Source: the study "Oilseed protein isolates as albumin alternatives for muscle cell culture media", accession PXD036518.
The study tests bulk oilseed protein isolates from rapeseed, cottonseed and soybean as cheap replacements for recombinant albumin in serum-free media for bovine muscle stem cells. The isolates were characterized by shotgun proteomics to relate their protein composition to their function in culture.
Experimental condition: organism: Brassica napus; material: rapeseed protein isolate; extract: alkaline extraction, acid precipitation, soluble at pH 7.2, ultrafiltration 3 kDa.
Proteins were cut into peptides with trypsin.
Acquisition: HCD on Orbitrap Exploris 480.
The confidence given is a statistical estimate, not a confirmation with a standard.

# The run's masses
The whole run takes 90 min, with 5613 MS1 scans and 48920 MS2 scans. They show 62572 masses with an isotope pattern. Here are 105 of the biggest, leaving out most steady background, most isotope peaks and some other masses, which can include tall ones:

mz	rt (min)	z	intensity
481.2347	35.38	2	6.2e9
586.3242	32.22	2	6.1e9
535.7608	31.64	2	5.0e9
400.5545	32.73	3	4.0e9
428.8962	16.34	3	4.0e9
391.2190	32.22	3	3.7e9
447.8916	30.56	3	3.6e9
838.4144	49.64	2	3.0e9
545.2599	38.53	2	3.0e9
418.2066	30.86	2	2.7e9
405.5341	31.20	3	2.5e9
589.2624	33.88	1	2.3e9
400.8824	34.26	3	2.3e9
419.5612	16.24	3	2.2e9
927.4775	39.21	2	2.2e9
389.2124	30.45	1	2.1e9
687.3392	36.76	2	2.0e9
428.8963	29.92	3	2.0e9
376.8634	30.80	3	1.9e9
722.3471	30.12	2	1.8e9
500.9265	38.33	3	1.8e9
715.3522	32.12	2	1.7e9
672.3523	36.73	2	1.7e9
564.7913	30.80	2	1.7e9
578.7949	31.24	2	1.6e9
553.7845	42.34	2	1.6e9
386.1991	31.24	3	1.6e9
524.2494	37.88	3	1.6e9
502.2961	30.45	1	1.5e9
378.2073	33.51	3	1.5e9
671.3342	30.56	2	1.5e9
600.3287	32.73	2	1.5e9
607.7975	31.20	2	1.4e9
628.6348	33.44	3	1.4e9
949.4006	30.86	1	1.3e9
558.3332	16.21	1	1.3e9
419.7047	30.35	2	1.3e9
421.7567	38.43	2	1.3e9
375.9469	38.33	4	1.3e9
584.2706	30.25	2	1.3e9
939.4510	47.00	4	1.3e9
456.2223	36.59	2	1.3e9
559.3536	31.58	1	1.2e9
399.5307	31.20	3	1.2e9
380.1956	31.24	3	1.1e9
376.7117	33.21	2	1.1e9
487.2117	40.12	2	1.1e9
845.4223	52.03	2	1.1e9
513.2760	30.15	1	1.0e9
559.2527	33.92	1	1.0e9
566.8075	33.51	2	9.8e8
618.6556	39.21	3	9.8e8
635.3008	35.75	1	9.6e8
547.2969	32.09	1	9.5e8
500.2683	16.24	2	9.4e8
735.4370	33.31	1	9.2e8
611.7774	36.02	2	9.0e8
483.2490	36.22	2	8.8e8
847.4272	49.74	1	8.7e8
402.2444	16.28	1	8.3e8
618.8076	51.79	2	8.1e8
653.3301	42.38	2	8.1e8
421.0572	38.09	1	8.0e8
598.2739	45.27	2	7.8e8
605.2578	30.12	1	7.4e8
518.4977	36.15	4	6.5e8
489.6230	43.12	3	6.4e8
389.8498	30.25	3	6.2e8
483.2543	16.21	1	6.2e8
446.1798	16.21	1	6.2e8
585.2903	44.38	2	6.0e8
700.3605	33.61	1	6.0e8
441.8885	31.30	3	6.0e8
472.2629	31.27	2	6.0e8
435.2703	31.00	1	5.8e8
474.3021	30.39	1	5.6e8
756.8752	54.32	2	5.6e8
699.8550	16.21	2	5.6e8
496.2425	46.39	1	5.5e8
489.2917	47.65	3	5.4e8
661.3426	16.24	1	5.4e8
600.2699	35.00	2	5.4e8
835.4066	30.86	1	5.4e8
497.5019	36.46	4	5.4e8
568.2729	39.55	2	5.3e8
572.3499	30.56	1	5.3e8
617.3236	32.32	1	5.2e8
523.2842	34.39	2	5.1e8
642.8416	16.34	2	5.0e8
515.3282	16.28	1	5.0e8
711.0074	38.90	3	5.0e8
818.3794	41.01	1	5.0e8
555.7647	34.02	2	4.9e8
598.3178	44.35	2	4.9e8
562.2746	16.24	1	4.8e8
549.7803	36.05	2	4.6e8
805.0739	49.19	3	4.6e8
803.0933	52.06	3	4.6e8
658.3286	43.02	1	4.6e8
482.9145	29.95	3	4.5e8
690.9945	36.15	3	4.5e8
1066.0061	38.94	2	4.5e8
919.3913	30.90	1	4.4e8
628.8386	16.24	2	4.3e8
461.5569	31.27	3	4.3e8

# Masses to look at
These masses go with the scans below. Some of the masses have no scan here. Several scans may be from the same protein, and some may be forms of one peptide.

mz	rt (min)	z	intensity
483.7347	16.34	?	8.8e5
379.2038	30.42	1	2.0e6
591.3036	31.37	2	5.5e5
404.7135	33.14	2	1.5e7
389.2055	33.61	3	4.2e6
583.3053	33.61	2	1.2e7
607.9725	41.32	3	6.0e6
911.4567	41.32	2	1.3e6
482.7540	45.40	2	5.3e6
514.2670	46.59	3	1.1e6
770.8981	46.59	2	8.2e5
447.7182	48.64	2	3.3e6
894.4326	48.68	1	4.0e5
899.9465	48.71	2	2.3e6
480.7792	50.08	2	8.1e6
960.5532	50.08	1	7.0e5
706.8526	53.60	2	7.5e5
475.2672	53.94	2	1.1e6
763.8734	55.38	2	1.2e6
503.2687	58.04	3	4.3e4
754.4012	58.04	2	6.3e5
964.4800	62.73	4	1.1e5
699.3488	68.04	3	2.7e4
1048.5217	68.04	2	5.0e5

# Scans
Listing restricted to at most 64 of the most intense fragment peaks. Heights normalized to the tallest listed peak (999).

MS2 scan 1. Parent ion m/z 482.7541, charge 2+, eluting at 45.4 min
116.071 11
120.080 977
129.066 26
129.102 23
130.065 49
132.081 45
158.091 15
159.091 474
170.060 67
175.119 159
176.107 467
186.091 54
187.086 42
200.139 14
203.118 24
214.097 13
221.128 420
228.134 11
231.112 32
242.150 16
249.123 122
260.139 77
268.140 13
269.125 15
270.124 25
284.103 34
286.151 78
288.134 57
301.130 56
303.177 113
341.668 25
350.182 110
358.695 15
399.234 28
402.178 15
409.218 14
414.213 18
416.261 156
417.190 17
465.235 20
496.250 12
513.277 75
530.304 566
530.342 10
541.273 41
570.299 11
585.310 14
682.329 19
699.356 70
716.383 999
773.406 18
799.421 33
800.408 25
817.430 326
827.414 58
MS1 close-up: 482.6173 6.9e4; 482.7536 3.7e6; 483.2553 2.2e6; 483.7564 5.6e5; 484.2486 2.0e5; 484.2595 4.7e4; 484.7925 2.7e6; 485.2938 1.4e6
Matches:
1) FTWNIQR	high
From: hypothetical protein (DARMORV10_A03P41700.1, A0A816W4B4)
Fragment ions:
116.071 11 n/a
120.080 977 imm F
129.066 26 n/a
129.102 23 n/a
130.065 49 n/a
132.081 45 n/a
158.091 15 y1-NH3
159.091 474 imm W
170.060 67 n/a
175.119 159 y1
176.107 467 n/a
186.091 54 n/a
187.086 42 n/a
200.139 14 internal-NI-CO
203.118 24 n/a
214.097 13 n/a
221.128 420 a2
228.134 11 internal-NI
231.112 32 b2-H2O
242.150 16 internal-IQ
249.123 122 b2
260.139 77 internal-TW-CO
268.140 13 n/a
269.125 15 n/a
270.124 25 internal-TW-H2O
284.103 34 n/a
286.151 78 y2-NH3
288.134 57 internal-TW
301.130 56 internal-WN
303.177 113 y2
341.668 25 n/a
350.182 110 y5-NH3++
358.695 15 y5++
399.234 28 y3-NH3
402.178 15 internal-TWN
409.218 14 y6++
414.213 18 internal-WNI
416.261 156 y3
417.190 17 b3-H2O
465.235 20 n/a
496.250 12 n/a
513.277 75 y4-NH3
530.304 566 y4
530.342 10 n/a
541.273 41 n/a
570.299 11 n/a
585.310 14 n/a
682.329 19 n/a
699.356 70 y5-NH3
716.383 999 y5
773.406 18 n/a
799.421 33 y6-H2O
800.408 25 y6-NH3
817.430 326 y6
827.414 58 n/a

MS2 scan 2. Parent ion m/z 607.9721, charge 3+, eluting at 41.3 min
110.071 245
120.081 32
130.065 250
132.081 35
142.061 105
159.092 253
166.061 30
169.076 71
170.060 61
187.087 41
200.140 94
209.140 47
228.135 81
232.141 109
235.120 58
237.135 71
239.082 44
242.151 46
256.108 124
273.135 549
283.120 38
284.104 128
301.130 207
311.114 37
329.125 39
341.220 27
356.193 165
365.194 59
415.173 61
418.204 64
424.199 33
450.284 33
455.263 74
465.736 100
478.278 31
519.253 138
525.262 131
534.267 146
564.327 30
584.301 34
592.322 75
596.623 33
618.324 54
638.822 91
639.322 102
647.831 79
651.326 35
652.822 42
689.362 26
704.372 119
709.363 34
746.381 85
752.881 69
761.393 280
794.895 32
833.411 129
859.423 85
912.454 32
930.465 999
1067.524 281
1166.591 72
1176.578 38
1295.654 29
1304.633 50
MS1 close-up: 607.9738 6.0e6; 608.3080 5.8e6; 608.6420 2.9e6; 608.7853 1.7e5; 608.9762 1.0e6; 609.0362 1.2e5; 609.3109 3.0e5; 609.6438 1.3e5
Matches:
1) NWNIQVHPSGAVTGEGR	high
From: hypothetical protein (DARMORV10_A03P41700.1, A0A816W4B4)
Fragment ions:
110.071 245 imm H
120.081 32 n/a
130.065 250 n/a
132.081 35 n/a
142.061 105 n/a
159.092 253 imm W
166.061 30 n/a
169.076 71 n/a
170.060 61 n/a
187.087 41 n/a
200.140 94 internal-NI-CO
209.140 47 internal-VH-CO
228.135 81 internal-NI
232.141 109 y2
235.120 58 internal-HP
237.135 71 internal-VH
239.082 44 n/a
242.151 46 internal-IQ
256.108 124 n/a
273.135 549 a2
283.120 38 b2-H2O
284.104 128 b2-NH3
301.130 207 b2
311.114 37 n/a
329.125 39 n/a
341.220 27 internal-IQV
356.193 165 internal-NIQ
365.194 59 internal-QVH
415.173 61 b3
418.204 64 y4
424.199 33 n/a
450.284 33 n/a
455.263 74 internal-NIQV
465.736 100 y10++
478.278 31 internal-IQVH
519.253 138 y5
525.262 131 y11-H2O++
534.267 146 y11++
564.327 30 n/a
584.301 34 n/a
592.322 75 n/a
596.623 33 n/a
618.324 54 y6
638.822 91 y13-H2O++
639.322 102 y13-NH3++
647.831 79 y13++
651.326 35 n/a
652.822 42 n/a
689.362 26 y7
704.372 119 y14++
709.363 34 n/a
746.381 85 y8
752.881 69 y15-NH3++
761.393 280 y15++
794.895 32 n/a
833.411 129 y9
859.423 85 n/a
912.454 32 y10-H2O
930.465 999 y10
1067.524 281 y11
1166.591 72 y12
1176.578 38 n/a
1295.654 29 n/a
1304.633 50 n/a

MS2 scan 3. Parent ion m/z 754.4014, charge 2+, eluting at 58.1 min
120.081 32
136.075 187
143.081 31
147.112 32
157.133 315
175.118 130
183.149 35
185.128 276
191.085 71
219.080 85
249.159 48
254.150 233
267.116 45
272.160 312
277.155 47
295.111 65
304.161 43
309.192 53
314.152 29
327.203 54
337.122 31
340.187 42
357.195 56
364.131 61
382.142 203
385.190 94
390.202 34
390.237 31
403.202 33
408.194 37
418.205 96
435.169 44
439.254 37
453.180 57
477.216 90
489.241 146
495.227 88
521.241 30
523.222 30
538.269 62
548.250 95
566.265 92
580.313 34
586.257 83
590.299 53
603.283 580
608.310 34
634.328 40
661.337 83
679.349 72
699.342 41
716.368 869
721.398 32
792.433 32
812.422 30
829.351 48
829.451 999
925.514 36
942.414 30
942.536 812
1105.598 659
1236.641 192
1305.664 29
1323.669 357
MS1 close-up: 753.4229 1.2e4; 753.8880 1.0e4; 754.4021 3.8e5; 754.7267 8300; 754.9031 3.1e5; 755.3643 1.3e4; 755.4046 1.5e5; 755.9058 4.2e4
Matches:
1) ALSMYLLLNANER	high
From: hypothetical protein (DARMORV10_A03P41700.1, A0A816W4B4)
Fragment ions:
120.081 32 n/a
136.075 187 imm Y
143.081 31 n/a
147.112 32 n/a
157.133 315 a2
175.118 130 y1
183.149 35 n/a
185.128 276 b2
191.085 71 internal-SM-CO
219.080 85 internal-SM
249.159 48 internal-YL-CO
254.150 233 b3-H2O
267.116 45 internal-MY-CO
272.160 312 b3
277.155 47 internal-YL
295.111 65 internal-MY
304.161 43 y2
309.192 53 n/a
314.152 29 n/a
327.203 54 n/a
337.122 31 n/a
340.187 42 n/a
357.195 56 n/a
364.131 61 internal-SMY-H2O
382.142 203 internal-SMY
385.190 94 b4-H2O
390.202 34 n/a
390.237 31 internal-YLL
403.202 33 b4
408.194 37 internal-MYL
418.205 96 y3
435.169 44 n/a
439.254 37 n/a
453.180 57 n/a
477.216 90 n/a
489.241 146 y4
495.227 88 internal-LSMY
521.241 30 n/a
523.222 30 n/a
538.269 62 a5
548.250 95 b5-H2O
566.265 92 b5
580.313 34 n/a
586.257 83 y5-NH3
590.299 53 n/a
603.283 580 y5
608.310 34 n/a
634.328 40 n/a
661.337 83 b6-H2O
679.349 72 b6
699.342 41 y6-NH3
716.368 869 y6
721.398 32 n/a
792.433 32 b7
812.422 30 y7-NH3
829.351 48 n/a
829.451 999 y7
925.514 36 y8-NH3
942.414 30 n/a
942.536 812 y8
1105.598 659 y9
1236.641 192 y10
1305.664 29 y11-H2O
1323.669 357 y11

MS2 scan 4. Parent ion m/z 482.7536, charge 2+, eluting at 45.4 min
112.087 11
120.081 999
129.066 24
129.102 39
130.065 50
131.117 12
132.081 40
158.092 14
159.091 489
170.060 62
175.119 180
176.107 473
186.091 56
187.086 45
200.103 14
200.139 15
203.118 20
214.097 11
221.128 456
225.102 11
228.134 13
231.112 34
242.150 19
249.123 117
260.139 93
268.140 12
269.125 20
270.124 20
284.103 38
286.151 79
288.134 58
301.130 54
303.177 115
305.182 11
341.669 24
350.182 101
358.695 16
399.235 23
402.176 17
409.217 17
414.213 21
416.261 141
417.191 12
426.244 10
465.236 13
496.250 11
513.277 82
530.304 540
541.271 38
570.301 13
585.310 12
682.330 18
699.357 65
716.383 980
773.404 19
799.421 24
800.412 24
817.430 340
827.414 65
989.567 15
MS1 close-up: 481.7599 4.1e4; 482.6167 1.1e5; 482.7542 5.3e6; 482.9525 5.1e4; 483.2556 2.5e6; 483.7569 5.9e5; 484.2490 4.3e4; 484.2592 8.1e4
Same precursor as scan 1 and at about the same time. Shared peaks include that scan's y1, y2, y3, y4, y5, y5++, y6 and y6++.
Matches:
1) FTWNIQR	high
From: hypothetical protein (DARMORV10_A03P41700.1, A0A816W4B4)
Fragment ions:
112.087 11 imm R-NH3
120.081 999 imm F
129.066 24 n/a
129.102 39 n/a
130.065 50 n/a
131.117 12 n/a
132.081 40 n/a
158.092 14 y1-NH3
159.091 489 imm W
170.060 62 n/a
175.119 180 y1
176.107 473 n/a
186.091 56 n/a
187.086 45 n/a
200.103 14 n/a
200.139 15 internal-NI-CO
203.118 20 n/a
214.097 11 n/a
221.128 456 a2
225.102 11 n/a
228.134 13 internal-NI
231.112 34 b2-H2O
242.150 19 internal-IQ
249.123 117 b2
260.139 93 internal-TW-CO
268.140 12 n/a
269.125 20 n/a
270.124 20 internal-TW-H2O
284.103 38 n/a
286.151 79 y2-NH3
288.134 58 internal-TW
301.130 54 internal-WN
303.177 115 y2
305.182 11 n/a
341.669 24 n/a
350.182 101 y5-NH3++
358.695 16 y5++
399.235 23 y3-NH3
402.176 17 internal-TWN
409.217 17 y6++
414.213 21 internal-WNI
416.261 141 y3
417.191 12 b3-H2O
426.244 10 n/a
465.236 13 n/a
496.250 11 n/a
513.277 82 y4-NH3
530.304 540 y4
541.271 38 n/a
570.301 13 n/a
585.310 12 n/a
682.330 18 n/a
699.357 65 y5-NH3
716.383 980 y5
773.404 19 n/a
799.421 24 y6-H2O
800.412 24 n/a
817.430 340 y6
827.414 65 n/a
989.567 15 n/a

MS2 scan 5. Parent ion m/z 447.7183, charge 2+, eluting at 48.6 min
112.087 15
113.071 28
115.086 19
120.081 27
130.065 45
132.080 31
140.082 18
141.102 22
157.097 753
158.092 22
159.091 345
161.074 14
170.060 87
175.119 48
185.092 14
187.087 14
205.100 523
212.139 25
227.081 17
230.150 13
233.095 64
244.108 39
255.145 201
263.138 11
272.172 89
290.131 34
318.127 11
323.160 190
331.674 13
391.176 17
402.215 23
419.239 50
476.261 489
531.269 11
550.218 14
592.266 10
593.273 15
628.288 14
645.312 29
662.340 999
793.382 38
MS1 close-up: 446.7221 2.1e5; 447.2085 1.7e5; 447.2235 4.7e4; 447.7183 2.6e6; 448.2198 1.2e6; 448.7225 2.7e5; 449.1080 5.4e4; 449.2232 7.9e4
Matches:
1) TMWGFPR	high
From: hypothetical protein (DARMORV10_A03P41700.1, A0A816W4B4)
Fragment ions:
112.087 15 imm R-NH3
113.071 28 n/a
115.086 19 n/a
120.081 27 imm F
130.065 45 n/a
132.080 31 n/a
140.082 18 n/a
141.102 22 n/a
157.097 753 n/a
158.092 22 y1-NH3
159.091 345 imm W
161.074 14 n/a
170.060 87 n/a
175.119 48 y1
185.092 14 n/a
187.087 14 n/a
205.100 523 a2
212.139 25 n/a
227.081 17 n/a
230.150 13 n/a
233.095 64 b2
244.108 39 internal-WG
255.145 201 y2-NH3
263.138 11 n/a
272.172 89 y2
290.131 34 internal-MW-CO
318.127 11 internal-MW
323.160 190 y5-NH3++
331.674 13 y5++
391.176 17 a3
402.215 23 y3-NH3
419.239 50 y3
476.261 489 y4
531.269 11 n/a
550.218 14 n/a
592.266 10 n/a
593.273 15 n/a
628.288 14 n/a
645.312 29 y5-NH3
662.340 999 y5
793.382 38 y6

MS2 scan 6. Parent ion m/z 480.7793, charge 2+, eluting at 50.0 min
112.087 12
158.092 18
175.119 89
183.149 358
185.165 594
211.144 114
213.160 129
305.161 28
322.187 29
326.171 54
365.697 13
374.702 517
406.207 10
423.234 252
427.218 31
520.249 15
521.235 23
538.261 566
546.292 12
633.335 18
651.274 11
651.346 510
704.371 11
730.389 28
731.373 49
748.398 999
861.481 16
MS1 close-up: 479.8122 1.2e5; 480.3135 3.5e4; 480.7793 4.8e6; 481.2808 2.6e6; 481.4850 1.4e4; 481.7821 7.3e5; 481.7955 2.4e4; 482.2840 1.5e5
Matches:
1) VLPLDTFR	high
From: hypothetical protein (DARMORV10_A03P41700.1, A0A816W4B4)
Fragment ions:
112.087 12 imm R-NH3
158.092 18 y1-NH3
175.119 89 y1
183.149 358 internal-LP-CO
185.165 594 a2
211.144 114 internal-LP
213.160 129 b2
305.161 28 y2-NH3
322.187 29 y2
326.171 54 internal-PLD
365.697 13 y6-H2O++
374.702 517 y6++
406.207 10 y3-NH3
423.234 252 y3
427.218 31 internal-PLDT
520.249 15 y4-H2O
521.235 23 y4-NH3
538.261 566 y4
546.292 12 n/a
633.335 18 y5-H2O
651.274 11 n/a
651.346 510 y5
704.371 11 n/a
730.389 28 y6-H2O
731.373 49 y6-NH3
748.398 999 y6
861.481 16 y7

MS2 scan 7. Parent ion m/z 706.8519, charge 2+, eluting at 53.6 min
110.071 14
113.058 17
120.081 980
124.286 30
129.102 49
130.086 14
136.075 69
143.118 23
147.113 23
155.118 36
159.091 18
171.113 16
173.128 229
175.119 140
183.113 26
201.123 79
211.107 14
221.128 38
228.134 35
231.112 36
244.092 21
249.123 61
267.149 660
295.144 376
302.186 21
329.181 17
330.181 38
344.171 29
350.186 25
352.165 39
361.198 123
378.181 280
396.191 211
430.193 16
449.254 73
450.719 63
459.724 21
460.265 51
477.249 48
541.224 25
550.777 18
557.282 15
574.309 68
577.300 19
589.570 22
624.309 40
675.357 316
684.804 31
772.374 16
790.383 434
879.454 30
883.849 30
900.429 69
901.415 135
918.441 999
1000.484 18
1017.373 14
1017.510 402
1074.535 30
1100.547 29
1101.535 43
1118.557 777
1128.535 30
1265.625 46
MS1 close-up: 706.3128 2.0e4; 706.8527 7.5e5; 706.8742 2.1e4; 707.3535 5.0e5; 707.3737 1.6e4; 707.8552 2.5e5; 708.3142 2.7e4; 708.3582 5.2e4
Matches:
1) FFTVQDTNVWR	high
From: hypothetical protein (DARMORV10_A03P41700.1, A0A816W4B4)
Fragment ions:
110.071 14 n/a
113.058 17 n/a
120.081 980 imm F
124.286 30 n/a
129.102 49 n/a
130.086 14 n/a
136.075 69 n/a
143.118 23 n/a
147.113 23 n/a
155.118 36 n/a
159.091 18 imm W
171.113 16 n/a
173.128 229 internal-TV-CO
175.119 140 y1
183.113 26 internal-TV-H2O
201.123 79 internal-TV
211.107 14 n/a
221.128 38 internal-FT-CO
228.134 35 internal-VQ
231.112 36 internal-FT-H2O
244.092 21 internal-QD
249.123 61 internal-FT
267.149 660 a2
295.144 376 b2
302.186 21 n/a
329.181 17 internal-TVQ
330.181 38 n/a
344.171 29 y2-NH3
350.186 25 n/a
352.165 39 n/a
361.198 123 y2
378.181 280 b3-H2O
396.191 211 b3
430.193 16 internal-DTNV
449.254 73 n/a
450.719 63 y7-H2O++
459.724 21 y7++
460.265 51 y3
477.249 48 b4-H2O
541.224 25 n/a
550.777 18 y9-H2O++
557.282 15 y4-NH3
574.309 68 y4
577.300 19 n/a
589.570 22 n/a
624.309 40 y10-H2O++
675.357 316 y5
684.804 31 n/a
772.374 16 y6-H2O
790.383 434 y6
879.454 30 n/a
883.849 30 n/a
900.429 69 y7-H2O
901.415 135 y7-NH3
918.441 999 y7
1000.484 18 y8-NH3
1017.373 14 n/a
1017.510 402 y8
1074.535 30 n/a
1100.547 29 y9-H2O
1101.535 43 y9-NH3
1118.557 777 y9
1128.535 30 n/a
1265.625 46 y10

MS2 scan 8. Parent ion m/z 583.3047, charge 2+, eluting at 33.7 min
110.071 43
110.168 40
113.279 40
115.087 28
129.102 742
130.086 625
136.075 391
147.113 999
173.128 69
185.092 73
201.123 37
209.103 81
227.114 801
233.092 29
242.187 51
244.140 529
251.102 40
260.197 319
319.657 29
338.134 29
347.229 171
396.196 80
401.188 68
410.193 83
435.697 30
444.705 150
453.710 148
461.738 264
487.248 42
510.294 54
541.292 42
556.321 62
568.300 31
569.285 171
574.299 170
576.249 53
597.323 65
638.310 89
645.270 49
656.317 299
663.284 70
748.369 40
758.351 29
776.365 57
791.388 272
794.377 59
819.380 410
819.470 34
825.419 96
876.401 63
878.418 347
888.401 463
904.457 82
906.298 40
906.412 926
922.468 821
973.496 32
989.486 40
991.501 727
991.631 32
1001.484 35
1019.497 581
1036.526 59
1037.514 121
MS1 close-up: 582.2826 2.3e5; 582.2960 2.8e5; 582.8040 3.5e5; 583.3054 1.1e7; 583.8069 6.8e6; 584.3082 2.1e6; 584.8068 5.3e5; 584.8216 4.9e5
Matches:
1) SRPPMSYSLK	high
From: hypothetical protein (DARMORV10_A03P41700.1, A0A816W4B4)
Fragment ions:
110.071 43 n/a
110.168 40 n/a
113.279 40 n/a
115.087 28 n/a
129.102 742 y1-H2O
130.086 625 y1-NH3
136.075 391 imm Y
147.113 999 y1
173.128 69 internal-SL-CO
185.092 73 n/a
201.123 37 internal-SL
209.103 81 n/a
227.114 801 b2-NH3
233.092 29 internal-SY-H2O
242.187 51 y2-H2O
244.140 529 b2
251.102 40 internal-SY
260.197 319 y2
319.657 29 b6-H2O++
338.134 29 internal-SYS
347.229 171 y3
396.196 80 n/a
401.188 68 b7-H2O++
410.193 83 b7++
435.697 30 n/a
444.705 150 b8-H2O++
453.710 148 b8++
461.738 264 y8++
487.248 42 n/a
510.294 54 y4
541.292 42 a5
556.321 62 n/a
568.300 31 n/a
569.285 171 b5
574.299 170 precursor-H2O++
576.249 53 internal-PPMSY
597.323 65 y5
638.310 89 b6-H2O
645.270 49 n/a
656.317 299 b6
663.284 70 internal-PPMSYS
748.369 40 n/a
758.351 29 n/a
776.365 57 n/a
791.388 272 a7
794.377 59 n/a
819.380 410 b7
819.470 34 n/a
825.419 96 y7
876.401 63 n/a
878.418 347 a8
888.401 463 b8-H2O
904.457 82 y8-H2O
906.298 40 n/a
906.412 926 b8
922.468 821 y8
973.496 32 n/a
989.486 40 n/a
991.501 727 a9
991.631 32 n/a
1001.484 35 b9-H2O
1019.497 581 b9
1036.526 59 n/a
1037.514 121 n/a

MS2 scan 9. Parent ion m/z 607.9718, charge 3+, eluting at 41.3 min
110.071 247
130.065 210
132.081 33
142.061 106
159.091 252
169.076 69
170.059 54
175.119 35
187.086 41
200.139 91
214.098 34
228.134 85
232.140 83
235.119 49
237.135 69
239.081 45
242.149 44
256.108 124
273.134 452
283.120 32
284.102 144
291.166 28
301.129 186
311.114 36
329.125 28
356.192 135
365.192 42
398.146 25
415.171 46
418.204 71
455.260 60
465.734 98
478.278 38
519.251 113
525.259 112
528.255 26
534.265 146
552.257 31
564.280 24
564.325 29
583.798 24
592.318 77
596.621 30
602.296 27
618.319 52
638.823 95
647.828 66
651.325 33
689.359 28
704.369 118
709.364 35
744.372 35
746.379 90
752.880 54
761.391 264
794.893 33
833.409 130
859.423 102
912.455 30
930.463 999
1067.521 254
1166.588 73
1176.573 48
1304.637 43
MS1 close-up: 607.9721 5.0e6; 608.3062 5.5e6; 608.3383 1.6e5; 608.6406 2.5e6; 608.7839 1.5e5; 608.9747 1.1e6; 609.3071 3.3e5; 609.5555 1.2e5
Same precursor as scan 2 and at about the same time. Shared peaks include scan 2's y10, y10++, y11, y11++, y12, y13++, y14++ and y15++.
Matches:
1) NWNIQVHPSGAVTGEGR	high
From: hypothetical protein (DARMORV10_A03P41700.1, A0A816W4B4)
Fragment ions:
110.071 247 imm H
130.065 210 n/a
132.081 33 n/a
142.061 106 n/a
159.091 252 imm W
169.076 69 n/a
170.059 54 n/a
175.119 35 y1
187.086 41 n/a
200.139 91 internal-NI-CO
214.098 34 n/a
228.134 85 internal-NI
232.140 83 y2
235.119 49 internal-HP
237.135 69 internal-VH
239.081 45 n/a
242.149 44 internal-IQ
256.108 124 n/a
273.134 452 a2
283.120 32 b2-H2O
284.102 144 b2-NH3
291.166 28 n/a
301.129 186 b2
311.114 36 n/a
329.125 28 n/a
356.192 135 internal-NIQ
365.192 42 internal-QVH
398.146 25 b3-NH3
415.171 46 b3
418.204 71 y4
455.260 60 internal-NIQV
465.734 98 y10++
478.278 38 internal-IQVH
519.251 113 y5
525.259 112 y11-H2O++
528.255 26 b4
534.265 146 y11++
552.257 31 n/a
564.280 24 n/a
564.325 29 n/a
583.798 24 y12++
592.318 77 n/a
596.621 30 n/a
602.296 27 precursor-NH3+++
618.319 52 y6
638.823 95 y13-H2O++
647.828 66 y13++
651.325 33 n/a
689.359 28 y7
704.369 118 y14++
709.364 35 n/a
744.372 35 n/a
746.379 90 y8
752.880 54 y15-NH3++
761.391 264 y15++
794.893 33 n/a
833.409 130 y9
859.423 102 n/a
912.455 30 y10-H2O
930.463 999 y10
1067.521 254 y11
1166.588 73 y12
1176.573 48 n/a
1304.637 43 n/a

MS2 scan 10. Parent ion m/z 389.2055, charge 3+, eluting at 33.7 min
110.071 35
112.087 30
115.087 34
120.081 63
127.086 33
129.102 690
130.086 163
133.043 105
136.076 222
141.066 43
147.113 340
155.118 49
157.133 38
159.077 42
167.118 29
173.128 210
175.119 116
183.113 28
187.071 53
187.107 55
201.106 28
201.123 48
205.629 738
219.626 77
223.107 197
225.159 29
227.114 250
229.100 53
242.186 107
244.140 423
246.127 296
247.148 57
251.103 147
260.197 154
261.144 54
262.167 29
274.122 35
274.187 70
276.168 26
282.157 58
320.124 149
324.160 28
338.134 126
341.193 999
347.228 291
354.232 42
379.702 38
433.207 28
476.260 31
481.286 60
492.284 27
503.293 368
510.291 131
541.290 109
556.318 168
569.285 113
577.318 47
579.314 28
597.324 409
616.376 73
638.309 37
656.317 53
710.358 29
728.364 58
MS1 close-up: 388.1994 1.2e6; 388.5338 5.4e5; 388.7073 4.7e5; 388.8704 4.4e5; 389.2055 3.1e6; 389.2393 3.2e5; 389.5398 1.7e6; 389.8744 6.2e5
The same neutral mass as scan 8, at another charge and at about the same time. The peaks in common include that scan's b2, b5, b6, y1, y2, y3, y4 and y5.
Matches:
1) SRPPMSYSLK	high
From: hypothetical protein (DARMORV10_A03P41700.1, A0A816W4B4)
Fragment ions:
110.071 35 n/a
112.087 30 imm R-NH3
115.087 34 n/a
120.081 63 n/a
127.086 33 n/a
129.102 690 y1-H2O
130.086 163 y1-NH3
133.043 105 n/a
136.076 222 imm Y
141.066 43 n/a
147.113 340 y1
155.118 49 n/a
157.133 38 n/a
159.077 42 n/a
167.118 29 n/a
173.128 210 internal-SL-CO
175.119 116 n/a
183.113 28 internal-SL-H2O
187.071 53 n/a
187.107 55 n/a
201.106 28 internal-PM-CO
201.123 48 internal-SL
205.629 738 n/a
219.626 77 b4++
223.107 197 internal-SY-CO
225.159 29 n/a
227.114 250 b2-NH3
229.100 53 internal-PM
242.186 107 y2-H2O
244.140 423 b2
246.127 296 n/a
247.148 57 n/a
251.103 147 internal-SY
260.197 154 y2
261.144 54 n/a
262.167 29 n/a
274.122 35 n/a
274.187 70 n/a
276.168 26 n/a
282.157 58 n/a
320.124 149 internal-SYS-H2O
324.160 28 n/a
338.134 126 internal-SYS
341.193 999 b3
347.228 291 y3
354.232 42 n/a
379.702 38 n/a
433.207 28 n/a
476.260 31 n/a
481.286 60 n/a
492.284 27 y4-H2O
503.293 368 n/a
510.291 131 y4
541.290 109 a5
556.318 168 n/a
569.285 113 b5
577.318 47 n/a
579.314 28 y5-H2O
597.324 409 y5
616.376 73 n/a
638.309 37 b6-H2O
656.317 53 b6
710.358 29 y6-H2O
728.364 58 y6

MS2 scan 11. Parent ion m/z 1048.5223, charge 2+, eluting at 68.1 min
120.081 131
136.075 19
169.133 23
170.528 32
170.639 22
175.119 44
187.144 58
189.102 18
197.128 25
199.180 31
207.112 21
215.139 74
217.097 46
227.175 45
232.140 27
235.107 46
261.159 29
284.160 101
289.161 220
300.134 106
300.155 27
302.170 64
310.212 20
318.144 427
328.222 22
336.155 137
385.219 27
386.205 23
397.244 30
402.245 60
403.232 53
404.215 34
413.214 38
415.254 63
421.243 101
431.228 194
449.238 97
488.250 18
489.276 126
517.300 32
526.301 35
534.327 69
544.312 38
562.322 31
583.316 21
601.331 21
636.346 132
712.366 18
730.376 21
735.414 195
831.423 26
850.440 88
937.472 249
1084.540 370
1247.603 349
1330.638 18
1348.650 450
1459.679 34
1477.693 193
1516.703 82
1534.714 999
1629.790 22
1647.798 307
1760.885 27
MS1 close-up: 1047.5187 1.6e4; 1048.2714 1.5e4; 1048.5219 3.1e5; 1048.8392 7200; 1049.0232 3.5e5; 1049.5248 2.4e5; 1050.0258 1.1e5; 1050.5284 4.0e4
Matches:
1) FSTLLGETYFSDVFSIGGR	high
From: hypothetical protein (DARMORV10_A03P41700.1, A0A816W4B4)
Fragment ions:
120.081 131 imm F
136.075 19 imm Y
169.133 23 n/a
170.528 32 n/a
170.639 22 n/a
175.119 44 y1
187.144 58 internal-TL-CO
189.102 18 n/a
197.128 25 internal-TL-H2O
199.180 31 internal-LL-CO
207.112 21 a2
215.139 74 internal-TL
217.097 46 b2-H2O
227.175 45 internal-LL
232.140 27 y2
235.107 46 b2
261.159 29 n/a
284.160 101 internal-STL-H2O
289.161 220 y3
300.134 106 n/a
300.155 27 internal-LGE
302.170 64 internal-STL
310.212 20 internal-TLL-H2O
318.144 427 b3-H2O
328.222 22 internal-TLL
336.155 137 b3
385.219 27 y4-NH3
386.205 23 n/a
397.244 30 n/a
402.245 60 y4
403.232 53 n/a
404.215 34 n/a
413.214 38 n/a
415.254 63 internal-STLL
421.243 101 a4
431.228 194 b4-H2O
449.238 97 b4
488.250 18 n/a
489.276 126 y5
517.300 32 n/a
526.301 35 n/a
534.327 69 a5
544.312 38 b5-H2O
562.322 31 b5
583.316 21 n/a
601.331 21 b6-H2O
636.346 132 y6
712.366 18 n/a
730.376 21 b7-H2O
735.414 195 y7
831.423 26 b8-H2O
850.440 88 y8
937.472 249 y9
1084.540 370 y10
1247.603 349 y11
1330.638 18 y12-H2O
1348.650 450 y12
1459.679 34 y13-H2O
1477.693 193 y13
1516.703 82 y14-H2O
1534.714 999 y14
1629.790 22 y15-H2O
1647.798 307 y15
1760.885 27 y16

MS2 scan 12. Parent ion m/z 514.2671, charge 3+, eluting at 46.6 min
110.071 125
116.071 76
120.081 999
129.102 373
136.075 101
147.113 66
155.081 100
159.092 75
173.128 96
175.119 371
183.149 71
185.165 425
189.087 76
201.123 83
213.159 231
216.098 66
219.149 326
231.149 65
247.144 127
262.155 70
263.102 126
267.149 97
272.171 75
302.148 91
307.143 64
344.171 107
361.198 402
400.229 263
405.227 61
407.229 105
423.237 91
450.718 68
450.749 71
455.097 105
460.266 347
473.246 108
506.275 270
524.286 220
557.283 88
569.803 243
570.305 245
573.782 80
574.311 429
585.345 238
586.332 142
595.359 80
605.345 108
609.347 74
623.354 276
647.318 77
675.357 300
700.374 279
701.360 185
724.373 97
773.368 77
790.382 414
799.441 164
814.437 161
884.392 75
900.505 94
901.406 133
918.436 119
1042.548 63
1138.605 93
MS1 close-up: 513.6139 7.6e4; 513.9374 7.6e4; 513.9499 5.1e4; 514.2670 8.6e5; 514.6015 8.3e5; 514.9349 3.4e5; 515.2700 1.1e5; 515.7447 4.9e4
Compared with scan 7, the neutral mass is about 128.09 Da heavier. Recurring here: that scan's y1, y2, y3, y4, y5, y6 and y7. Shifted by that mass: that scan's b2 to 423.237 (b3 here), b3 to 524.286 (b4 here).
Matches:
1) KFFTVQDTNVWR	high
From: hypothetical protein (DARMORV10_A03P41700.1, A0A816W4B4)
Fragment ions:
110.071 125 n/a
116.071 76 n/a
120.081 999 imm F
129.102 373 n/a
136.075 101 n/a
147.113 66 n/a
155.081 100 n/a
159.092 75 imm W
173.128 96 internal-TV-CO
175.119 371 y1
183.149 71 n/a
185.165 425 n/a
189.087 76 n/a
201.123 83 internal-TV
213.159 231 n/a
216.098 66 internal-TN
219.149 326 n/a
231.149 65 n/a
247.144 127 n/a
262.155 70 n/a
263.102 126 n/a
267.149 97 n/a
272.171 75 n/a
302.148 91 n/a
307.143 64 n/a
344.171 107 y2-NH3
361.198 402 y2
400.229 263 n/a
405.227 61 b3-H2O
407.229 105 n/a
423.237 91 b3
450.718 68 y7-H2O++
450.749 71 n/a
455.097 105 n/a
460.266 347 y3
473.246 108 n/a
506.275 270 b4-H2O
524.286 220 b4
557.283 88 y4-NH3
569.803 243 n/a
570.305 245 n/a
573.782 80 n/a
574.311 429 y4
585.345 238 n/a
586.332 142 n/a
595.359 80 a5
605.345 108 b5-H2O
609.347 74 n/a
623.354 276 b5
647.318 77 n/a
675.357 300 y5
700.374 279 n/a
701.360 185 n/a
724.373 97 n/a
773.368 77 n/a
790.382 414 y6
799.441 164 n/a
814.437 161 n/a
884.392 75 n/a
900.505 94 n/a
901.406 133 n/a
918.436 119 y7
1042.548 63 n/a
1138.605 93 n/a
Looks chimeric with: VFFDMTVDGKPAGR, 3+, precursor 513.92. Ions: 247.144 b2 | 400.229 y4 | 585.345 y6 | 700.374 y7 | 799.441 y8

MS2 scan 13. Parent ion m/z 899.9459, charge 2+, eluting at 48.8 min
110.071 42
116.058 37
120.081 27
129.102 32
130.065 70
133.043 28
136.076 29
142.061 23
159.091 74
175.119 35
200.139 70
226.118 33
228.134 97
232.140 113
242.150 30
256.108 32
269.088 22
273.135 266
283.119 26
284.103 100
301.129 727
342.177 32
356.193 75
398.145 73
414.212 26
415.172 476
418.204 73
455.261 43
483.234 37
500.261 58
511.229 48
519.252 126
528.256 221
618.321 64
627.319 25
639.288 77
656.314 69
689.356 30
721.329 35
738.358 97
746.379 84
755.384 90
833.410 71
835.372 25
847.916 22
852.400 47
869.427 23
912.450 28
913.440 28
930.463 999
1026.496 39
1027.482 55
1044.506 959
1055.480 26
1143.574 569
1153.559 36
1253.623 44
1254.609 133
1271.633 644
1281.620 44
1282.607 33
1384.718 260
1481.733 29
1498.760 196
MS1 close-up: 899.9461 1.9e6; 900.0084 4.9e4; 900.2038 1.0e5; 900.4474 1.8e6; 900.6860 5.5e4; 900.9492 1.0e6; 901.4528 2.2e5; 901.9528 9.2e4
Matches:
1) NWNIQVNPSGAVTGEGR	high
From: a variant or close relative of hypothetical protein (DARMORV10_A03P41700.1, A0A816W4B4)
Fragment ions:
110.071 42 n/a
116.058 37 n/a
120.081 27 n/a
129.102 32 n/a
130.065 70 n/a
133.043 28 n/a
136.076 29 n/a
142.061 23 n/a
159.091 74 imm W
175.119 35 y1
200.139 70 internal-NI-CO
226.118 33 n/a
228.134 97 internal-NI
232.140 113 y2
242.150 30 internal-IQ
256.108 32 n/a
269.088 22 n/a
273.135 266 a2
283.119 26 b2-H2O
284.103 100 b2-NH3
301.129 727 b2
342.177 32 internal-QVN
356.193 75 internal-NIQ
398.145 73 b3-NH3
414.212 26 internal-WNI
415.172 476 b3
418.204 73 y4
455.261 43 internal-NIQV
483.234 37 n/a
500.261 58 a4
511.229 48 b4-NH3
519.252 126 y5
528.256 221 b4
618.321 64 y6
627.319 25 y13-H2O++
639.288 77 b5-NH3
656.314 69 b5
689.356 30 y7
721.329 35 n/a
738.358 97 b6-NH3
746.379 84 y8
755.384 90 b6
833.410 71 y9
835.372 25 n/a
847.916 22 n/a
852.400 47 b7-NH3
869.427 23 b7
912.450 28 y10-H2O
913.440 28 y10-NH3
930.463 999 y10
1026.496 39 y11-H2O
1027.482 55 y11-NH3
1044.506 959 y11
1055.480 26 n/a
1143.574 569 y12
1153.559 36 n/a
1253.623 44 y13-H2O
1254.609 133 y13-NH3
1271.633 644 y13
1281.620 44 n/a
1282.607 33 n/a
1384.718 260 y14
1481.733 29 y15-NH3
1498.760 196 y15

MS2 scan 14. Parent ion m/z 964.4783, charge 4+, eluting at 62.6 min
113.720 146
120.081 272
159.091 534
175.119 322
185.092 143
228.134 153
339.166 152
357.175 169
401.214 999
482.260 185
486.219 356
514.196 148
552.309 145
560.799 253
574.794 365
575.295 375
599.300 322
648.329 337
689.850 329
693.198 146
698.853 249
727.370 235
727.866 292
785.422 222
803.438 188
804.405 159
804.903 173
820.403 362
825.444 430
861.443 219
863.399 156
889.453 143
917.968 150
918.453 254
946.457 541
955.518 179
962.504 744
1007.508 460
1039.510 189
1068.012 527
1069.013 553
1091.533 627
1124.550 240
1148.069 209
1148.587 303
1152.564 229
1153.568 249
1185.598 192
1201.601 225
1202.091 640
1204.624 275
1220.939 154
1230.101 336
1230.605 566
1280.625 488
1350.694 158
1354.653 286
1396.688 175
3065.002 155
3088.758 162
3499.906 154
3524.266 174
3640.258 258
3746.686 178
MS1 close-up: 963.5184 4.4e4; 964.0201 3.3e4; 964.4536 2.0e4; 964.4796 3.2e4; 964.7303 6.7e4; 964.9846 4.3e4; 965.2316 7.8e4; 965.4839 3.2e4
Matches:
1) TIERPIDHWFTGPGLGWGYDEFVPLADLRDPER	fairly high
From: hypothetical protein (DARMORV10_A03P41700.1, A0A816W4B4)
Fragment ions:
113.720 146 n/a
120.081 272 imm F
159.091 534 imm W
175.119 322 y1
185.092 143 n/a
228.134 153 internal-GLG
339.166 152 n/a
357.175 169 n/a
401.214 999 y3
482.260 185 n/a
486.219 356 n/a
514.196 148 n/a
552.309 145 n/a
560.799 253 n/a
574.794 365 b9++
575.295 375 b9++ 13C
599.300 322 n/a
648.329 337 b10++
689.850 329 b11-H2O++
693.198 146 n/a
698.853 249 b11++
727.370 235 b12++
727.866 292 b12++ 13C
785.422 222 y6
803.438 188 n/a
804.405 159 b14++
804.903 173 b14++ 13C
820.403 362 y22+++
825.444 430 b7
861.443 219 n/a
863.399 156 n/a
889.453 143 b16++
917.968 150 n/a
918.453 254 n/a
946.457 541 y16++
955.518 179 n/a
962.504 744 b8
1007.508 460 n/a
1039.510 189 y17++
1068.012 527 y18++
1069.013 553 n/a
1091.533 627 n/a
1124.550 240 y19++
1148.069 209 n/a
1148.587 303 b9
1152.564 229 n/a
1153.568 249 n/a
1185.598 192 n/a
1201.601 225 y21++
1202.091 640 n/a
1204.624 275 n/a
1220.939 154 n/a
1230.101 336 y22++
1230.605 566 y22++ 13C
1280.625 488 y23++
1350.694 158 n/a
1354.653 286 n/a
1396.688 175 b11
3065.002 155 n/a
3088.758 162 n/a
3499.906 154 n/a
3524.266 174 n/a
3640.258 258 n/a
3746.686 178 n/a

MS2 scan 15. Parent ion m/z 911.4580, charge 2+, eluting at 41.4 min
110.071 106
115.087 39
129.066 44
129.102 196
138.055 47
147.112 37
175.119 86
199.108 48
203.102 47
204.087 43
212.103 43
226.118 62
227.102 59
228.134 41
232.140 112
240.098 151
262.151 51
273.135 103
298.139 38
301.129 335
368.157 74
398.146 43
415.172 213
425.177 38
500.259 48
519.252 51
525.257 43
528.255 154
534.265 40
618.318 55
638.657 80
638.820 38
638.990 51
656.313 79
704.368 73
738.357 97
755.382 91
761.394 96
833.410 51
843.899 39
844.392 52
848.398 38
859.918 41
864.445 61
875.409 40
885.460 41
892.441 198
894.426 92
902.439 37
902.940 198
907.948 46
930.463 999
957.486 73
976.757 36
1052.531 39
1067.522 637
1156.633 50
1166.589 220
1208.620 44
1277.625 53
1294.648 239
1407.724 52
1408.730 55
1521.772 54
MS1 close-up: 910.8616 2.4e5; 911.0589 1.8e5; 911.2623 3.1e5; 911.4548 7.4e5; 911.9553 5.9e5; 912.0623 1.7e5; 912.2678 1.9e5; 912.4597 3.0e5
The same neutral mass as scan 2, in a different charge state and at about the same time. Recurring here: that scan's y6, y9, y10, y11, y11++, y12, y14++ and y15++.
Matches:
1) NWNIQVHPSGAVTGEGR	high
From: hypothetical protein (DARMORV10_A03P41700.1, A0A816W4B4)
Fragment ions:
110.071 106 imm H
115.087 39 n/a
129.066 44 internal-GA
129.102 196 n/a
138.055 47 n/a
147.112 37 n/a
175.119 86 y1
199.108 48 n/a
203.102 47 n/a
204.087 43 n/a
212.103 43 n/a
226.118 62 n/a
227.102 59 n/a
228.134 41 internal-NI
232.140 112 y2
240.098 151 n/a
262.151 51 n/a
273.135 103 a2
298.139 38 n/a
301.129 335 b2
368.157 74 n/a
398.146 43 b3-NH3
415.172 213 b3
425.177 38 n/a
500.259 48 a4
519.252 51 y5
525.257 43 y11-H2O++
528.255 154 b4
534.265 40 y11++
618.318 55 y6
638.657 80 n/a
638.820 38 y13-H2O++
638.990 51 n/a
656.313 79 b5
704.368 73 y14++
738.357 97 b6-NH3
755.382 91 b6
761.394 96 y15++
833.410 51 y9
843.899 39 n/a
844.392 52 n/a
848.398 38 n/a
859.918 41 n/a
864.445 61 a7
875.409 40 b7-NH3
885.460 41 n/a
892.441 198 b7
894.426 92 n/a
902.439 37 precursor-H2O++
902.940 198 precursor-NH3++
907.948 46 n/a
930.463 999 y10
957.486 73 n/a
976.757 36 n/a
1052.531 39 n/a
1067.522 637 y11
1156.633 50 n/a
1166.589 220 y12
1208.620 44 n/a
1277.625 53 y13-NH3
1294.648 239 y13
1407.724 52 y14
1408.730 55 y14 13C
1521.772 54 y15

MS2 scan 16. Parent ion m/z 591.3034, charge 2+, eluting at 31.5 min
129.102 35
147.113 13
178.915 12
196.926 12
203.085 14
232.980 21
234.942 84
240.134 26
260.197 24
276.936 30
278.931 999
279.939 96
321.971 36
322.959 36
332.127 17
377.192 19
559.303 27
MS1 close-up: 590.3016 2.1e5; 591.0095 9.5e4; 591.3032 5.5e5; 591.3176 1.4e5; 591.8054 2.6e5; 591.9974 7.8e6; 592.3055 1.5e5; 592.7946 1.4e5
Matches:
1) SRPPM[Oxidation]SYSLK	low
From: hypothetical protein (DARMORV10_A03P41700.1, A0A816W4B4), if the peptide is right
Fragment ions:
129.102 35 y1-H2O
147.113 13 y1
178.915 12 n/a
196.926 12 n/a
203.085 14 n/a
232.980 21 n/a
234.942 84 n/a
240.134 26 n/a
260.197 24 y2
276.936 30 n/a
278.931 999 n/a
279.939 96 n/a
321.971 36 n/a
322.959 36 n/a
332.127 17 n/a
377.192 19 n/a
559.303 27 precursor-CH4SO++

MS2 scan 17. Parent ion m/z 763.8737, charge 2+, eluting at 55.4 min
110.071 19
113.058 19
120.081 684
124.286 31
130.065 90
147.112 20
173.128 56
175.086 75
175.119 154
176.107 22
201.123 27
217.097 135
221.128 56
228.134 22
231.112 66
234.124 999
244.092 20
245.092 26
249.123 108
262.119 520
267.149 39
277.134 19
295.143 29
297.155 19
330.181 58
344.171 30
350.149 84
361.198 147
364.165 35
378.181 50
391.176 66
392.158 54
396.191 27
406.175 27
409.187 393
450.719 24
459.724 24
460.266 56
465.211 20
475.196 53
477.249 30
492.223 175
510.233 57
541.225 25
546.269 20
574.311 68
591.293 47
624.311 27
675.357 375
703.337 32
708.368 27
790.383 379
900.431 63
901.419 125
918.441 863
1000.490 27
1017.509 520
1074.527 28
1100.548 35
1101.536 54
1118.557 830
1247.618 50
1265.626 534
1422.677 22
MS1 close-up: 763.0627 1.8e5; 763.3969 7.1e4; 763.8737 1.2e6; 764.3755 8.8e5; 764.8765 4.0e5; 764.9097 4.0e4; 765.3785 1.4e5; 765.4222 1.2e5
Compared with scan 7, the neutral mass is about 114.04 Da heavier. Recurring here: scan 7's y4, y5, y6, y7, y7++, y8, y9 and y10. Shifted by that mass: that scan's b2 to 409.187 (b3 here), b3 to 510.233 (b4 here).
Matches:
1) NFFTVQDTNVWR	high
From: a variant or close relative of hypothetical protein (DARMORV10_A03P41700.1, A0A816W4B4)
Fragment ions:
110.071 19 n/a
113.058 19 n/a
120.081 684 imm F
124.286 31 n/a
130.065 90 n/a
147.112 20 n/a
173.128 56 internal-TV-CO
175.086 75 n/a
175.119 154 y1
176.107 22 n/a
201.123 27 internal-TV
217.097 135 n/a
221.128 56 internal-FT-CO
228.134 22 internal-VQ
231.112 66 internal-FT-H2O
234.124 999 a2
244.092 20 internal-QD
245.092 26 b2-NH3
249.123 108 internal-FT
262.119 520 b2
267.149 39 internal-FF-CO
277.134 19 n/a
295.143 29 internal-FF
297.155 19 n/a
330.181 58 n/a
344.171 30 y2-NH3
350.149 84 n/a
361.198 147 y2
364.165 35 n/a
378.181 50 internal-FFT-H2O
391.176 66 b3-H2O
392.158 54 b3-NH3
396.191 27 internal-FFT
406.175 27 n/a
409.187 393 b3
450.719 24 y7-H2O++
459.724 24 y7++
460.266 56 y3
465.211 20 n/a
475.196 53 n/a
477.249 30 n/a
492.223 175 b4-H2O
510.233 57 b4
541.225 25 n/a
546.269 20 n/a
574.311 68 y4
591.293 47 b5-H2O
624.311 27 y10-H2O++
675.357 375 y5
703.337 32 n/a
708.368 27 n/a
790.383 379 y6
900.431 63 y7-H2O
901.419 125 y7-NH3
918.441 863 y7
1000.490 27 y8-NH3
1017.509 520 y8
1074.527 28 n/a
1100.548 35 y9-H2O
1101.536 54 y9-NH3
1118.557 830 y9
1247.618 50 y10-H2O
1265.626 534 y10
1422.677 22 n/a

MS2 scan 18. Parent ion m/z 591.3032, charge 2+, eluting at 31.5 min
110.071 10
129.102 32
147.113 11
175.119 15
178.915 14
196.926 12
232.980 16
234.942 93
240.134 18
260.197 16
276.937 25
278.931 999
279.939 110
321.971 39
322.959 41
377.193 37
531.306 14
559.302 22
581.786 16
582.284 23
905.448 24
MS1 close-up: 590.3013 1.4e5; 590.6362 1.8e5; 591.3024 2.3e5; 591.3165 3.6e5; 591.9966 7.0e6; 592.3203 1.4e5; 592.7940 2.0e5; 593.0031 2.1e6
Matches:
1) SRPPM[Oxidation]SYSLK	low
From: hypothetical protein (DARMORV10_A03P41700.1, A0A816W4B4), if the peptide is right
Fragment ions:
110.071 10 n/a
129.102 32 y1-H2O
147.113 11 y1
175.119 15 n/a
178.915 14 n/a
196.926 12 n/a
232.980 16 n/a
234.942 93 n/a
240.134 18 n/a
260.197 16 y2
276.937 25 n/a
278.931 999 n/a
279.939 110 n/a
321.971 39 n/a
322.959 41 n/a
377.193 37 n/a
531.306 14 n/a
559.302 22 precursor-CH4SO++
581.786 16 n/a
582.284 23 n/a
905.448 24 n/a

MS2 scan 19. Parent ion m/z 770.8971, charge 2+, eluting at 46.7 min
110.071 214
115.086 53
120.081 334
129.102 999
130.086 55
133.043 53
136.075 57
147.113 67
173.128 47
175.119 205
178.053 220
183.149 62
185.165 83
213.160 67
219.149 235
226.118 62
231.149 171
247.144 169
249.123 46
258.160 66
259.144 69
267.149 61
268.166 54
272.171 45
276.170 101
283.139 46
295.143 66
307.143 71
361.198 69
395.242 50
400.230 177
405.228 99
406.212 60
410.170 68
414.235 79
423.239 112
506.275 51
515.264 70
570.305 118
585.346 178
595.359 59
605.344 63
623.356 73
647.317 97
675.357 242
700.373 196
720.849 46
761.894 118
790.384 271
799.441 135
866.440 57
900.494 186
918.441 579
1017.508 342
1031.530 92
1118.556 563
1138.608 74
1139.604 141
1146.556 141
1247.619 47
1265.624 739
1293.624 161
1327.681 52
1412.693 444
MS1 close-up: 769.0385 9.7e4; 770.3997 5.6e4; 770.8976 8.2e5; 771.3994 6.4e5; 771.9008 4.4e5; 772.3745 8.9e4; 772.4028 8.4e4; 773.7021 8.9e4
The same neutral mass as scan 12, in a different charge state and at about the same time. Recurring here: scan 12's b3, b5, y1, y2, y5, y6 and y7.
Matches:
1) KFFTVQDTNVWR	high
From: hypothetical protein (DARMORV10_A03P41700.1, A0A816W4B4)
Fragment ions:
110.071 214 n/a
115.086 53 n/a
120.081 334 imm F
129.102 999 n/a
130.086 55 n/a
133.043 53 n/a
136.075 57 n/a
147.113 67 n/a
173.128 47 n/a
175.119 205 y1
178.053 220 n/a
183.149 62 n/a
185.165 83 n/a
213.160 67 n/a
219.149 235 n/a
226.118 62 n/a
231.149 171 n/a
247.144 169 n/a
249.123 46 internal-FT
258.160 66 b2-H2O
259.144 69 b2-NH3
267.149 61 internal-FF-CO
268.166 54 n/a
272.171 45 n/a
276.170 101 b2
283.139 46 n/a
295.143 66 internal-FF
307.143 71 n/a
361.198 69 y2
395.242 50 a3
400.230 177 n/a
405.228 99 b3-H2O
406.212 60 b3-NH3
410.170 68 n/a
414.235 79 n/a
423.239 112 b3
506.275 51 b4-H2O
515.264 70 n/a
570.305 118 n/a
585.346 178 n/a
595.359 59 a5
605.344 63 b5-H2O
623.356 73 b5
647.317 97 n/a
675.357 242 y5
700.373 196 n/a
720.849 46 n/a
761.894 118 precursor-H2O++
790.384 271 y6
799.441 135 n/a
866.440 57 b7
900.494 186 n/a
918.441 579 y7
1017.508 342 y8
1031.530 92 n/a
1118.556 563 y9
1138.608 74 n/a
1139.604 141 n/a
1146.556 141 n/a
1247.619 47 y10-H2O
1265.624 739 y10
1293.624 161 n/a
1327.681 52 n/a
1412.693 444 y11
Looks chimeric with: VFFDMTVDGKPAGR, 2+, precursor 770.38. Ions: 247.144 b2 | 400.230 y4 | 585.346 y6 | 700.373 y7 | 799.441 y8 | 900.494 y9 | 1031.530 y10 | 1146.556 y11 | 1293.624 y12

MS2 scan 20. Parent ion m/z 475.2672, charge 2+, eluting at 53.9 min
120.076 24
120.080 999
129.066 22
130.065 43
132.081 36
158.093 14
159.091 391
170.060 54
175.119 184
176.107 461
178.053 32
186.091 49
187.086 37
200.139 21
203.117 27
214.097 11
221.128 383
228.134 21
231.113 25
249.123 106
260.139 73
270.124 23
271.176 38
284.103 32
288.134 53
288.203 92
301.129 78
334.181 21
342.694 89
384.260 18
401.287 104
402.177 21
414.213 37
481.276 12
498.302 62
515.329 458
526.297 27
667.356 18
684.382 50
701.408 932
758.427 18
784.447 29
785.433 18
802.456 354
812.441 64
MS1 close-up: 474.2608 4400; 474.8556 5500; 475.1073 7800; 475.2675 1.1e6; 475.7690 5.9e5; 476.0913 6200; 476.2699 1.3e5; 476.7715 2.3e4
Matches:
1) FTWNILR	high
From: a variant or close relative of hypothetical protein (DARMORV10_A03P41700.1, A0A816W4B4)
Fragment ions:
120.076 24 n/a
120.080 999 imm F
129.066 22 n/a
130.065 43 n/a
132.081 36 n/a
158.093 14 y1-NH3
159.091 391 imm W
170.060 54 n/a
175.119 184 y1
176.107 461 n/a
178.053 32 n/a
186.091 49 n/a
187.086 37 n/a
200.139 21 internal-NI-CO
203.117 27 n/a
214.097 11 n/a
221.128 383 a2
228.134 21 internal-NI
231.113 25 b2-H2O
249.123 106 b2
260.139 73 internal-TW-CO
270.124 23 internal-TW-H2O
271.176 38 y2-NH3
284.103 32 n/a
288.134 53 internal-TW
288.203 92 y2
301.129 78 internal-WN
334.181 21 n/a
342.694 89 y5-NH3++
384.260 18 y3-NH3
401.287 104 y3
402.177 21 internal-TWN
414.213 37 internal-WNI
481.276 12 n/a
498.302 62 y4-NH3
515.329 458 y4
526.297 27 n/a
667.356 18 n/a
684.382 50 y5-NH3
701.408 932 y5
758.427 18 n/a
784.447 29 y6-H2O
785.433 18 y6-NH3
802.456 354 y6
812.441 64 n/a

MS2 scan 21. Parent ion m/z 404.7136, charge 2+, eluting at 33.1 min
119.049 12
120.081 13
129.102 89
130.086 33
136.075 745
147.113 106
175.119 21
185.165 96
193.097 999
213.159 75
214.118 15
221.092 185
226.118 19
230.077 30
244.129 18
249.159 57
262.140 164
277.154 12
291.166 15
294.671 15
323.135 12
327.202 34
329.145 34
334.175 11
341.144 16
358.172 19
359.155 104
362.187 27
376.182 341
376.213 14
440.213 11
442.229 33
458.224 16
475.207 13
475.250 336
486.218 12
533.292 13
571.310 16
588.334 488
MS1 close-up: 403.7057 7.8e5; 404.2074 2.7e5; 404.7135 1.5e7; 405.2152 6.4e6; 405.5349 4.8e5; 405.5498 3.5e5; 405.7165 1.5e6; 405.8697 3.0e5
Matches:
1) GYLVNDK	medium
From: hypothetical protein (DARMORV10_A03P41700.1, A0A816W4B4), if the peptide is right
Fragment ions:
119.049 12 n/a
120.081 13 n/a
129.102 89 y1-H2O
130.086 33 y1-NH3
136.075 745 imm Y
147.113 106 y1
175.119 21 n/a
185.165 96 internal-LV-CO
193.097 999 a2
213.159 75 internal-LV
214.118 15 internal-VN
221.092 185 b2
226.118 19 n/a
230.077 30 internal-ND
244.129 18 y2-H2O
249.159 57 internal-YL-CO
262.140 164 y2
277.154 12 internal-YL
291.166 15 n/a
294.671 15 y5++
323.135 12 n/a
327.202 34 internal-LVN
329.145 34 internal-VND
334.175 11 b3
341.144 16 n/a
358.172 19 y3-H2O
359.155 104 y3-NH3
362.187 27 n/a
376.182 341 y3
376.213 14 n/a
440.213 11 n/a
442.229 33 internal-LVND
458.224 16 y4-NH3
475.207 13 n/a
475.250 336 y4
486.218 12 n/a
533.292 13 n/a
571.310 16 y5-NH3
588.334 488 y5

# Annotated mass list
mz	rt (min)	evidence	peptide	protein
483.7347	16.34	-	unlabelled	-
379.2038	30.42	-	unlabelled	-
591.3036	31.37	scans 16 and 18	SRPPM[Oxidation]SYSLK (uncertain)	hypothetical protein (A0A816W4B4), if the peptide is right
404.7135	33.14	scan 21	GYLVNDK (uncertain)	hypothetical protein (A0A816W4B4), if the peptide is right
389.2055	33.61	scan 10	SRPPMSYSLK	hypothetical protein (A0A816W4B4)
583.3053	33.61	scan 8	SRPPMSYSLK	hypothetical protein (A0A816W4B4)
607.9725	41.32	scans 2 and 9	NWNIQVHPSGAVTGEGR	hypothetical protein (A0A816W4B4)
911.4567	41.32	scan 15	NWNIQVHPSGAVTGEGR	hypothetical protein (A0A816W4B4)
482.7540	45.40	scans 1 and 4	FTWNIQR	hypothetical protein (A0A816W4B4)
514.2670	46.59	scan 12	KFFTVQDTNVWR	hypothetical protein (A0A816W4B4)
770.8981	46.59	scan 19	KFFTVQDTNVWR	hypothetical protein (A0A816W4B4)
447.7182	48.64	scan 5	TMWGFPR	hypothetical protein (A0A816W4B4)
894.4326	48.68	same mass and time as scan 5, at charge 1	TMWGFPR	hypothetical protein (A0A816W4B4)
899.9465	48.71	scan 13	NWNIQVNPSGAVTGEGR	a variant or close relative of hypothetical protein (A0A816W4B4)
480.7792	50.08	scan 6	VLPLDTFR	hypothetical protein (A0A816W4B4)
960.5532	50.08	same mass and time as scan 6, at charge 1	VLPLDTFR	hypothetical protein (A0A816W4B4)
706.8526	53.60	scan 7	FFTVQDTNVWR	hypothetical protein (A0A816W4B4)
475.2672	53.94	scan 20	FTWNILR	a variant or close relative of hypothetical protein (A0A816W4B4)
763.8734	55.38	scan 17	NFFTVQDTNVWR	a variant or close relative of hypothetical protein (A0A816W4B4)
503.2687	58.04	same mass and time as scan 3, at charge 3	ALSMYLLLNANER	hypothetical protein (A0A816W4B4)
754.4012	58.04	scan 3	ALSMYLLLNANER	hypothetical protein (A0A816W4B4)
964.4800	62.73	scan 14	TIERPIDHWFTGPGLGWGYDEFVPLADLRDPER	hypothetical protein (A0A816W4B4)
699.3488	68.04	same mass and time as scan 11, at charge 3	FSTLLGETYFSDVFSIGGR	hypothetical protein (A0A816W4B4)
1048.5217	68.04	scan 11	FSTLLGETYFSDVFSIGGR	hypothetical protein (A0A816W4B4)

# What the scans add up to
- Scans 1, 2, 3, 4, 5, 6, 7, 8, 9, 10, 11, 12, 13, 14, 15, 17, 19 and 20: 13 peptides of hypothetical protein (DARMORV10_A03P41700.1, A0A816W4B4) or of its close relatives. Scans 16, 18 and 21 may belong here too.